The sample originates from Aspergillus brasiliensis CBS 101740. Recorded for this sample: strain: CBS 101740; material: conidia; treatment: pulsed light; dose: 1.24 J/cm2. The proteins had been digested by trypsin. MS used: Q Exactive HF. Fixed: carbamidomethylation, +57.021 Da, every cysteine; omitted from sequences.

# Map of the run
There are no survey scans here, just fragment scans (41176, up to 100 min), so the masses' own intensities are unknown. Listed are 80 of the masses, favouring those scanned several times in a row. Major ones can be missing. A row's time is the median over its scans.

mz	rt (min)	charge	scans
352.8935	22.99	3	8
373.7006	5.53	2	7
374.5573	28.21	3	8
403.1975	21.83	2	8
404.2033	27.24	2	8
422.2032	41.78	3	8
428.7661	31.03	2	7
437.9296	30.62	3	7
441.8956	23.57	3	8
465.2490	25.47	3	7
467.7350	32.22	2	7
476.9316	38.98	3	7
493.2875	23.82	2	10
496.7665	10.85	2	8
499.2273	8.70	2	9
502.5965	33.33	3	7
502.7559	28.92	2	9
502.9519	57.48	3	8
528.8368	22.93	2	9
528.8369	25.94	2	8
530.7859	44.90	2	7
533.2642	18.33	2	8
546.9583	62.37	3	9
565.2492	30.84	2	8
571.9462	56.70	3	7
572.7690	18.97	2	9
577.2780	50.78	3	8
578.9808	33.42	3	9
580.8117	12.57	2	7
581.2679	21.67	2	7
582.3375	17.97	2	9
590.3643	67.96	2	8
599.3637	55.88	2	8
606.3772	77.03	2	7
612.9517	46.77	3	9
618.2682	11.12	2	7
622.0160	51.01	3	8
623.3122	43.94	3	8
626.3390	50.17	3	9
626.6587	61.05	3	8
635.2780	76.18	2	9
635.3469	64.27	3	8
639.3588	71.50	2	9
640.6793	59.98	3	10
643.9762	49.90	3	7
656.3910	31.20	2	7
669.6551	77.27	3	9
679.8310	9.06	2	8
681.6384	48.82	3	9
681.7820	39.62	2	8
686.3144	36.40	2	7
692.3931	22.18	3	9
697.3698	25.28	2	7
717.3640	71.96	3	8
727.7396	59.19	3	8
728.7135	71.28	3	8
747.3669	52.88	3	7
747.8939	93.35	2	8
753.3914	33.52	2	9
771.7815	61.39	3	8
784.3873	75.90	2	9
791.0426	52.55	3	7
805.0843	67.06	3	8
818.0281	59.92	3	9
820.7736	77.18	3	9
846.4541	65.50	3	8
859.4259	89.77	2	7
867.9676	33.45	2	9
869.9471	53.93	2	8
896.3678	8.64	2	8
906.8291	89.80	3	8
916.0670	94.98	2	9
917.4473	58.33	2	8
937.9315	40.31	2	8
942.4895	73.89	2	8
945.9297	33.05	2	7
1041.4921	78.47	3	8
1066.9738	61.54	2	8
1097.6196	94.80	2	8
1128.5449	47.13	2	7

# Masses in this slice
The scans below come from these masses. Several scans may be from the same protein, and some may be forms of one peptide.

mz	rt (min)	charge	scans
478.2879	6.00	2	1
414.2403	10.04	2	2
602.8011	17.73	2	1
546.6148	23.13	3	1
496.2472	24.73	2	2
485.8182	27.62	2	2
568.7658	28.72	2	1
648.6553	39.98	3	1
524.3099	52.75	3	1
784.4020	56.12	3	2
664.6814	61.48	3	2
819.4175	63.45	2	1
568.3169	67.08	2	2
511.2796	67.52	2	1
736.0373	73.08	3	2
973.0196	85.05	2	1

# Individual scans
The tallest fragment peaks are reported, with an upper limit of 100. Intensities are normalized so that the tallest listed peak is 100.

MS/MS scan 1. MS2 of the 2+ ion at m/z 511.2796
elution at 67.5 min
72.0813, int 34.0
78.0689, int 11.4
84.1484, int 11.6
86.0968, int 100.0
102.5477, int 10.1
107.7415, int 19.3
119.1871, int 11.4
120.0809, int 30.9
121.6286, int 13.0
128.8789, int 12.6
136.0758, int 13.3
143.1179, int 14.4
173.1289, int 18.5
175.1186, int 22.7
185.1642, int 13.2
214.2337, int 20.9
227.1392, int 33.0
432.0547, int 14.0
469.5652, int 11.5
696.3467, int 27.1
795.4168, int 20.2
Assigned peaks: immonium L/I = 86.0968 | immonium V = 72.0813 | b_2 = 227.1392 | immonium F = 120.0809 | y_5 = 696.3467 | y_1 = 175.1186 | y_6 = 795.4168
What it could be:
  [+42.0106]-ALVDFMKR (probable)

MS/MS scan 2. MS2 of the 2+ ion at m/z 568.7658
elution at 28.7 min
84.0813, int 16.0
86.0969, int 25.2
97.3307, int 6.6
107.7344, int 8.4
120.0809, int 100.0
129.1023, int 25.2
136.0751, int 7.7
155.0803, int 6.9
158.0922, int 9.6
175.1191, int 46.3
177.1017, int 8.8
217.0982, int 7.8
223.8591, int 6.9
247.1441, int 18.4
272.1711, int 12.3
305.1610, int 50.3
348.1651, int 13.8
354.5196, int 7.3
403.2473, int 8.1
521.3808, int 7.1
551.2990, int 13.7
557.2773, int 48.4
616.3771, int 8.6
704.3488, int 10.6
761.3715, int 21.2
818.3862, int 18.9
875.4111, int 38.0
Assigned peaks: immonium F = 120.0809 | y_6 = 557.2773 | y_1 = 175.1191 | y_10 = 875.4111 | y_8 = 761.3715 | y_9 = 818.3862 | y_2 = 272.1711 | y_7 = 704.3488 | y_1-NH3 = 158.0922
What it could be:
  GGFGGGFGGGNPR (secure)

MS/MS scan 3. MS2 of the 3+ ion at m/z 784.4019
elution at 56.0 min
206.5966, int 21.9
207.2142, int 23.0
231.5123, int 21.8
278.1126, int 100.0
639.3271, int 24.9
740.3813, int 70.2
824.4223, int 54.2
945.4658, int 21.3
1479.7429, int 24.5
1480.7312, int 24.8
Assigned peaks: b_2 = 278.1126 | y_13++ = 740.3813 | y_15++ = 824.4223 | y_13 = 1479.7429 | y_18++ = 945.4658
What it could be:
  YNLANGAPAPESVTNKIFETSK (uncertain)

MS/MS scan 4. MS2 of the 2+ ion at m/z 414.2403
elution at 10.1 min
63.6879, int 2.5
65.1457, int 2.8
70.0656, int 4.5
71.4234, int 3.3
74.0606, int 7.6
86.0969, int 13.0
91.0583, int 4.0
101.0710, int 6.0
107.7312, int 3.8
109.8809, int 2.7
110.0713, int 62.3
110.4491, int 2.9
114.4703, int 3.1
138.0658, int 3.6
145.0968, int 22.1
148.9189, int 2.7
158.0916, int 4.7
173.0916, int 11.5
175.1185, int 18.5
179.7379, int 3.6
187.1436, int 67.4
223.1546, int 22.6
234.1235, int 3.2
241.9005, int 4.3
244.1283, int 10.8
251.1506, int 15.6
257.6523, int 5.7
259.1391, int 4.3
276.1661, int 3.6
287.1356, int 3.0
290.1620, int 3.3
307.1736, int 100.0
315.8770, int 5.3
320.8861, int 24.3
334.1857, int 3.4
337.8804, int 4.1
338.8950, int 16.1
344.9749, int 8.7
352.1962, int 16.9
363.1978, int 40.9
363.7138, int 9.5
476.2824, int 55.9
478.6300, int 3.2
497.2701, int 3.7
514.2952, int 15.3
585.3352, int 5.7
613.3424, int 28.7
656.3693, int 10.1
Assigned peaks: y_5++ = 307.1736 | a_2 = 187.1436 | immonium H = 110.0713 | y_4 = 476.2824 | y_3 = 363.1978 | y_5 = 613.3424 | int LH-CO = 223.1546 | y_1 = 175.1185 | b_3 = 352.1962 | int LH = 251.1506 | immonium L/I = 86.0969 | y_6++ = 363.7138 | a_1 = 74.0606 | y_1-NH3 = 158.0916 | y_2-NH3 = 259.1391 | y_2 = 276.1661 | b_3-H2O = 334.1857
What it could be:
  TLHISTR (secure)
Apparently also in the isolation window: TAAAPIER, 2+, precursor 414.73. Ions: b_2 = 173.0916 | b_3 = 244.1283 | y_4 = 514.2952 | y_5 = 585.3352 | y_6 = 656.3693

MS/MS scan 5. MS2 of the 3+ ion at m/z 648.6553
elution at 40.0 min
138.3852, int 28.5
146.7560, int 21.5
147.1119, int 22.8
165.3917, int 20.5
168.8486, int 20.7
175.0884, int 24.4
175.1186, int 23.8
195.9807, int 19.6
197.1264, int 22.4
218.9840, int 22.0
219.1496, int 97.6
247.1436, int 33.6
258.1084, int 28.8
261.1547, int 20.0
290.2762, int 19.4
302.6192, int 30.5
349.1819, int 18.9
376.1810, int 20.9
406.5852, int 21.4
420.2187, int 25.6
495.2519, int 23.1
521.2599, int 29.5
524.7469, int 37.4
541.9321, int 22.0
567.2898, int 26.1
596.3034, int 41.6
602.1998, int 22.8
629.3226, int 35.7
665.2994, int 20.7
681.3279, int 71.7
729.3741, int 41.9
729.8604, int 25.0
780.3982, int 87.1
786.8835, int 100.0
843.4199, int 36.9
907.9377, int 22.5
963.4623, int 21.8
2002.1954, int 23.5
Assigned peaks: y_13++ = 786.8835 | y_12++ = 729.3741 | y_14++ = 843.4199 | y_10++ = 629.3226 | b_3 = 258.1084 | y_1 = 175.1186 | y_15++ = 907.9377
What it could be:
  GAEIDAELQAEDEQRLR via the M+1 peak (probable)

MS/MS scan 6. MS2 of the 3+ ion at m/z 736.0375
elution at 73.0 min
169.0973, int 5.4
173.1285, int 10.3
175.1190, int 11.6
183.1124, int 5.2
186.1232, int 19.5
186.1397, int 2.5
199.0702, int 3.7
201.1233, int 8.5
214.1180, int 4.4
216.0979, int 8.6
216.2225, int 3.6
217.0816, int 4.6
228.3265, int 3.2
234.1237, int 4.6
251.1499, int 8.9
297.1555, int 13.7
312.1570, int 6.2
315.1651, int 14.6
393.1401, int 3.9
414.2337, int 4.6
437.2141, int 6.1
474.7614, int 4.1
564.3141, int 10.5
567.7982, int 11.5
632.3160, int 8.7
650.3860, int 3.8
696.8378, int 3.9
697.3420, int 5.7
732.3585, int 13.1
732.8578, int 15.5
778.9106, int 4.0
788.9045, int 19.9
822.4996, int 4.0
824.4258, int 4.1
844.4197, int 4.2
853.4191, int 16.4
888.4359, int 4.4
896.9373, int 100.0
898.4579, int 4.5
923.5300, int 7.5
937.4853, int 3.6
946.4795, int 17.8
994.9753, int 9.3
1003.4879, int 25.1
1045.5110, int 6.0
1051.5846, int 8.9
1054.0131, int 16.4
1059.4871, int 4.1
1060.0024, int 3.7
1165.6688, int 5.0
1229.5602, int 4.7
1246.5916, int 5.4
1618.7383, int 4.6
Assigned peaks: y_15++ = 896.9373 | y_17++ = 1003.4879 | y_13++ = 788.9045 | int NV-CO = 186.1232 | y_16++ = 946.4795 | y_14++ = 853.4191 | y_18++ = 1054.0131 | y_12++ M+1 = 732.8578 | b_3 = 315.1651 | b_3-H2O = 297.1555 | y_12++ = 732.3585 | y_1 = 175.1190 | y_9++ = 567.7982 | y_4 = 564.3141 | a_2 = 173.1285 | y_17-NH3++ = 994.9753 | y_10++ = 632.3160 | int TN = 216.0979 | b_2 = 201.1233 | y_18-NH3++ = 1045.5110 | y_11++ M+1 = 697.3420 | y_10-NH3 = 1246.5916 | b_2-H2O = 183.1124 | b_4 = 414.2337 | int SE = 217.0816 | y_15-NH3++ = 888.4359 | int NV = 214.1180 | y_14-H2O++ = 844.4197 | y_7++ = 474.7614 | y_11++ = 696.8378 | int SE-H2O = 199.0702
What it could be:
  VTNVSELAEEGELRDLFER (secure)

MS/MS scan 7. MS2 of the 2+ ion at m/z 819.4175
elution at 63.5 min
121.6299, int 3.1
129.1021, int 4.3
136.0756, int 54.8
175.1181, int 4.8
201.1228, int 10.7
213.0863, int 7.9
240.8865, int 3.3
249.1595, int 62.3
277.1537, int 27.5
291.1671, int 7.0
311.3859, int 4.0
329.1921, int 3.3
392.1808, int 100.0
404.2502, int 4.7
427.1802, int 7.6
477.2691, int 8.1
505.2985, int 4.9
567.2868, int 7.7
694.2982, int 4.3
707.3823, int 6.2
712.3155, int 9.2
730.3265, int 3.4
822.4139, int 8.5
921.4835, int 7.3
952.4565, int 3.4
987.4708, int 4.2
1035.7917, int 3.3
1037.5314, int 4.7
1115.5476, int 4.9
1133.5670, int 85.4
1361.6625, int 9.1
Assigned peaks: b_3 = 392.1808 | y_11 = 1133.5670 | a_2 = 249.1595 | immonium Y = 136.0756 | b_2 = 277.1537 | y_13 = 1361.6625 | y_8 = 822.4139 | int PD = 213.0863 | y_11++ = 567.2868 | int PDVD = 427.1802 | y_9 = 921.4835 | y_3 = 291.1671 | y_7 = 707.3823 | y_5 = 505.2985 | y_4 = 404.2502 | y_1-H2O = 129.1021
What it could be:
  YIDIPDVDTTTIGSK (secure)

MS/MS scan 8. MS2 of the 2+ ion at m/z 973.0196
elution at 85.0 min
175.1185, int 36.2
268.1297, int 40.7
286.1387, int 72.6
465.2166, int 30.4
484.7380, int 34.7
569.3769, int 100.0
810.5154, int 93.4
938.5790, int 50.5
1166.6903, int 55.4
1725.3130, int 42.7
Assigned peaks: y_5 = 569.3769 | y_8 = 810.5154 | b_3 = 286.1387 | y_11 = 1166.6903 | y_9 = 938.5790 | b_3-H2O = 268.1297 | y_1 = 175.1185
What it could be:
  [+42.0106]-ATAYTQTDLQGALPLIAR (probable)

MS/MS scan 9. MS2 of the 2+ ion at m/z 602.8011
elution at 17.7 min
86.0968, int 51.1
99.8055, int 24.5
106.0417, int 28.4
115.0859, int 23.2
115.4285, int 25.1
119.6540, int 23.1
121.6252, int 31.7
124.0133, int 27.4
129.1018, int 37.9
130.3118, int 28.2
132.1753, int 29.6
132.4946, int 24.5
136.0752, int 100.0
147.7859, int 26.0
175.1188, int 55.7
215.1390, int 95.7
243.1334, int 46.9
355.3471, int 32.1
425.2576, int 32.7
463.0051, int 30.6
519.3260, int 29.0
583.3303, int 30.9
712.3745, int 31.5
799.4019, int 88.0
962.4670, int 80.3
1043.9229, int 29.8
Assigned peaks: immonium Y = 136.0752 | a_2 = 215.1390 | y_7 = 799.4019 | y_8 = 962.4670 | y_1 = 175.1188 | immonium L/I = 86.0968 | b_2 = 243.1334 | y_3 = 425.2576 | y_6 = 712.3745 | y_5 = 583.3303
What it could be:
  EIYSEGTHIR (secure)

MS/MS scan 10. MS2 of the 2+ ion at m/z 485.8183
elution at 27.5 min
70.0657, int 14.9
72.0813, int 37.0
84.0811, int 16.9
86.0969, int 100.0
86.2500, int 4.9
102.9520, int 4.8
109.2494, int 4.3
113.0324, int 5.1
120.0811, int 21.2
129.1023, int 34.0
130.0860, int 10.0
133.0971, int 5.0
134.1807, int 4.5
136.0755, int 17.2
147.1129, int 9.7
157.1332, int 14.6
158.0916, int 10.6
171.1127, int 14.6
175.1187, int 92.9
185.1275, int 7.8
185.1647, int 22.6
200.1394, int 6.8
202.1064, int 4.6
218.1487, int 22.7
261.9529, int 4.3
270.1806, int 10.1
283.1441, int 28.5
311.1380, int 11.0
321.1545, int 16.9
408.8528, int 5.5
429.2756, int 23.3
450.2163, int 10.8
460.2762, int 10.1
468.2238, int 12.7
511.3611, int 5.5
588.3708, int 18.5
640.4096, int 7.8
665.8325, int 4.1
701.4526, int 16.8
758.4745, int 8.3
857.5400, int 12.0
Assigned peaks: immonium L/I = 86.0969 | immonium V = 72.0813 | y_1-H2O = 129.1023 | y_8++ = 429.2756 | y_2 = 218.1487 | y_5 = 588.3708 | immonium K-NH3 = 84.0811 | y_6 = 701.4526 | b_2 = 171.1127 | y_8 = 857.5400 | b_3 = 270.1806 | y_4 = 460.2762 | y_1-NH3 = 130.0860 | y_1 = 147.1129 | y_2-H2O = 200.1394 | b_5 = 511.3611
What it could be:
  IGVIKLEAK (secure)

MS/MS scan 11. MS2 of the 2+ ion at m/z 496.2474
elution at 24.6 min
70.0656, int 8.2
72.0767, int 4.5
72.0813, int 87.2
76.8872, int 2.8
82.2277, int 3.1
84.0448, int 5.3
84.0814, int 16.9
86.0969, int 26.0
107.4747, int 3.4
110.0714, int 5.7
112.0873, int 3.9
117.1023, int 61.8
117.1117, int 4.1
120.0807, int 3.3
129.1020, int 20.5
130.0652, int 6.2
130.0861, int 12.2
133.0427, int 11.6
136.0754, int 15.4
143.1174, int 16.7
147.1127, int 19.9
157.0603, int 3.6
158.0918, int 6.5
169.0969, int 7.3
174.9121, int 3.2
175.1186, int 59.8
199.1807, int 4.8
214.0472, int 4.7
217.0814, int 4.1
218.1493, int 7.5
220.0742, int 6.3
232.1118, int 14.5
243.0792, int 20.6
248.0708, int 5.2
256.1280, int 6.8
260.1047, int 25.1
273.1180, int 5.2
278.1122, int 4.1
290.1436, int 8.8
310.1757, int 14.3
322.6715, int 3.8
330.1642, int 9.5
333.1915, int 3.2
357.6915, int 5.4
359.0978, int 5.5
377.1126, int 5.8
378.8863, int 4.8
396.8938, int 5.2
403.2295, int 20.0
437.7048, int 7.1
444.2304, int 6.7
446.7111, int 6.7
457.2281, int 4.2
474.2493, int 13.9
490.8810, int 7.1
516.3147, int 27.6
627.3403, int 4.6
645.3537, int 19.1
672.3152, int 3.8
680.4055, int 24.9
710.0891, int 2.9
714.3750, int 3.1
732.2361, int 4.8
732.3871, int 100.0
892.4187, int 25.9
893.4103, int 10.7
Assigned peaks: y_6 = 732.3871 | immonium V = 72.0813 | y_1 = 175.1186 | y_4 = 516.3147 | immonium L/I = 86.0969 | y_7 = 892.4187 | b_2 = 260.1047 | y_3 = 403.2295 | y_5 = 645.3537 | a_2 = 232.1118 | immonium C(cam) = 133.0427 | int SEL = 330.1642 | y_2 = 290.1436 | y_7-H2O++ = 437.7048 | y_7++ = 446.7111 | y_1-NH3 = 158.0918 | int CS-CO = 220.0742 | int CSE = 377.1126 | y_6-H2O++ = 357.6915 | immonium E-H2O = 84.0448 | int CS = 248.0708 | y_2-NH3 = 273.1180 | y_5-H2O = 627.3403 | int SE = 217.0814 | immonium R-NH3 = 112.0873 | y_6-H2O = 714.3750
What it could be:
  VCSELIDR (secure)

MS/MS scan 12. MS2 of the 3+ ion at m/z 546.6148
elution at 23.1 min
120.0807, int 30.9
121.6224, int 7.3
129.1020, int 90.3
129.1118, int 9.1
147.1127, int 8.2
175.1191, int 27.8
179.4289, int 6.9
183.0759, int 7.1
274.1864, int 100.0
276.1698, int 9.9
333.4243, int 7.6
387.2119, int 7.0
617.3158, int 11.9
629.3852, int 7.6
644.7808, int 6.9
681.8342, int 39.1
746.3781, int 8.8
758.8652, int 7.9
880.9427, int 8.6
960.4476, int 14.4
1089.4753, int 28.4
Assigned peaks: y_2 = 274.1864 | y_11++ = 681.8342 | immonium F = 120.0807 | y_1 = 175.1191 | y_10++ = 617.3158 | b_2 = 276.1698 | immonium R = 129.1118
What it could be:
  FKEYIGREEPDVR (probable)

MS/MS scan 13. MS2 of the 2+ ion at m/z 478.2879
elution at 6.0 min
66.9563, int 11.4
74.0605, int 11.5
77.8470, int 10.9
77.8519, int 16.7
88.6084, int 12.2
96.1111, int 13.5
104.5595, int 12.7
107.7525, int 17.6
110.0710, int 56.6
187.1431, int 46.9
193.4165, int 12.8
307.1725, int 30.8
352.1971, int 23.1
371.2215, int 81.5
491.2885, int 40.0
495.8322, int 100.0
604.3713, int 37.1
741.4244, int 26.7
Against scan 4, the neutral mass is about 128.10 Da heavier. Recurring here: that scan's b_3. Moved by the same mass, divided by the ion's charge: scan 4's y_3 to 491.2885 (y_4 here), y_4 to 604.3713 (y_5 here), y_5 to 741.4244 (y_6 here), y_5++ to 371.2215 (y_6++ here).
Assigned peaks: y_6++ = 371.2215 | immonium H = 110.0710 | a_2 = 187.1431 | y_4 = 491.2885 | y_5 = 604.3713 | y_6 = 741.4244 | b_3 = 352.1971 | a_1 = 74.0605
What it could be:
  TLHISTRK (probable)

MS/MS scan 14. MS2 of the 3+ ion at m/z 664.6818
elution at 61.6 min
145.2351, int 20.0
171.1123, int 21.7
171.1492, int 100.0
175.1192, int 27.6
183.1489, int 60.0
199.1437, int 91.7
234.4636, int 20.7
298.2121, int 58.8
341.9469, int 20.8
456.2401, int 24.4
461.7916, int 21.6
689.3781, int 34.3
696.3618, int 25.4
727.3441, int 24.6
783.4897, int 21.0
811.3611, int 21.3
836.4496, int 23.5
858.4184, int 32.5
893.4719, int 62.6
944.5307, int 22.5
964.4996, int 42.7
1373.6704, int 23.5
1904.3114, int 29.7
Assigned peaks: none made
What it could be: no confident match

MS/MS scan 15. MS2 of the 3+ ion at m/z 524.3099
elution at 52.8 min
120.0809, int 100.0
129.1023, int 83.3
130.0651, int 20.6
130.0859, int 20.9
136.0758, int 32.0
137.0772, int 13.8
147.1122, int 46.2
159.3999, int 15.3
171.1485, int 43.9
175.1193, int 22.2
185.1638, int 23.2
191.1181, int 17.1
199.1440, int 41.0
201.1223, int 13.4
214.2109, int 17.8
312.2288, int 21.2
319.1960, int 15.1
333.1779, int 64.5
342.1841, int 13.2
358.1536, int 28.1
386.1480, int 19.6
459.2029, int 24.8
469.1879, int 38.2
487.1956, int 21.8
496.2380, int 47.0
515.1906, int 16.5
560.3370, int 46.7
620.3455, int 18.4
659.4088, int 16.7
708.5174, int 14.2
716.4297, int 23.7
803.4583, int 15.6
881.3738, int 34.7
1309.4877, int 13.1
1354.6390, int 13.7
Assigned peaks: y_1-H2O = 129.1023 | y_6 = 560.3370 | y_1 = 147.1122 | a_2 = 171.1485 | b_2 = 199.1440 | y_8 = 716.4297 | b_3 = 312.2288 | y_1-NH3 = 130.0859 | y_7 = 659.4088 | y_9 = 803.4583 | y_3 = 319.1960 | y_2-NH3 = 201.1223
What it could be:
  VVLITGANSGVGLATAK (secure)

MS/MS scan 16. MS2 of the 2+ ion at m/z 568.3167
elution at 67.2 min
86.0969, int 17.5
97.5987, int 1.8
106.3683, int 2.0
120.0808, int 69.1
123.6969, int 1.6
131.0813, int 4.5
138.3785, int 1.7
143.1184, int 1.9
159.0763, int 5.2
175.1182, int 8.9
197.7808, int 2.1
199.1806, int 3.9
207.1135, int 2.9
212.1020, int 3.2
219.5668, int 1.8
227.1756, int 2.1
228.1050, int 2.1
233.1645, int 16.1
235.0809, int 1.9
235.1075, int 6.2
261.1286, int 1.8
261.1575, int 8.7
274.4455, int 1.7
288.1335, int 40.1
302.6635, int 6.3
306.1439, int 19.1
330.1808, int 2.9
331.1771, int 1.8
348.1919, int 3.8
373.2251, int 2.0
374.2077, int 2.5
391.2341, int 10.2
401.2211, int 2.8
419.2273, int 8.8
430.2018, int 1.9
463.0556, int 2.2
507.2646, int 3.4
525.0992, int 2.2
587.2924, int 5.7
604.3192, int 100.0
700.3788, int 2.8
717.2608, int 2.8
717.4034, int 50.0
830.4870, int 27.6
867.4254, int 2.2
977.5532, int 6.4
Assigned peaks: y_5 = 604.3192 | immonium F = 120.0808 | y_6 = 717.4034 | b_3-H2O = 288.1335 | y_7 = 830.4870 | b_3 = 306.1439 | immonium L/I = 86.0969 | int FI-CO = 233.1645 | a_4 = 391.2341 | y_1 = 175.1182 | b_4 = 419.2273 | int FI = 261.1575 | y_8 = 977.5532 | y_5++ = 302.6635 | int SF = 235.1075 | y_5-NH3 = 587.2924 | b_2 = 159.0763 | a_2 = 131.0813 | int IL-CO = 199.1806 | int SFI = 348.1919 | y_4 = 507.2646 | int PN = 212.1020 | int SFI-H2O = 330.1808 | int SF-CO = 207.1135 | b_4-H2O = 401.2211 | y_6-NH3 = 700.3788 | int IL = 227.1756
What it could be:
  ASFILPNFAR (secure)

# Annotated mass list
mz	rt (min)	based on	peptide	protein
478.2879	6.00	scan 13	TLHISTRK	Small ribosomal subunit protein uS10 domain-containing protein (A0A1L9UM08)
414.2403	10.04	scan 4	TLHISTR	Small ribosomal subunit protein uS10 domain-containing protein (A0A1L9UM08)
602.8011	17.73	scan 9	EIYSEGTHIR	Prohibitin (A0A1L9U6N9)
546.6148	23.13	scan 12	FKEYIGREEPDVR	Phosphoglucomutase (A0A1L9UWS2)
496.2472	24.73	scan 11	VCSELIDR	Small ribosomal subunit protein uS10 domain-containing protein (A0A1L9UM08)
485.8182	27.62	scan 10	IGVIKLEAK	General stress protein FMN-binding split barrel domain-containing protein (A0A1L9UP40)
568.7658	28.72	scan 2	GGFGGGFGGGNPR	Prohibitin (A0A1L9U6N9)
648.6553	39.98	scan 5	GAEIDAELQAEDEQRLR via the M+1 peak	Uncharacterized protein (A0A1L9V025)
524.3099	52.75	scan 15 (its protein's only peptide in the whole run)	VVLITGANSGVGLATAK	Uncharacterized protein (A0A1L9V0E6) (rests on one peptide)
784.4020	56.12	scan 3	YNLANGAPAPESVTNKIFETSK (uncertain)	Phosphoglucomutase (A0A1L9UWS2), if the peptide is right
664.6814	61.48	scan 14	no label	-
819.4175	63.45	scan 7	YIDIPDVDTTTIGSK	Phosphoglucomutase (A0A1L9UWS2)
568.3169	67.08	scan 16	ASFILPNFAR	PABS domain-containing protein (A0A1L9UP84)
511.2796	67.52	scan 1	[+42.0106]-ALVDFMKR	D-xylose 1-dehydrogenase (NADP(+), D-xylono-1,5-lactone-forming) (A0A1L9UEB3)
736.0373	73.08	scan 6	VTNVSELAEEGELRDLFER	TIF35
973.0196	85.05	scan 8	[+42.0106]-ATAYTQTDLQGALPLIAR	Phosphoribosylaminoimidazole-succinocarboxamide synthase (A0A1L9V399)

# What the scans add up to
- Scans 2 and 9: 2 peptides of Prohibitin (ASPBRDRAFT_47879, A0A1L9U6N9). These scans cover residues 21-33 and 76-85 of its 306 residues.
- Scans 4, 11 and 13: 3 peptides of Small ribosomal subunit protein uS10 domain-containing protein (ASPBRDRAFT_42462, A0A1L9UM08). These scans cover residues 34-41 and 59-66 of its 116 residues.
- Scans 7 and 12: 2 peptides of Phosphoglucomutase (ASPBRDRAFT_26569, A0A1L9UWS2). These scans cover residues 156-170 and 542-554 of its 555 residues. Scan 3 may belong here too.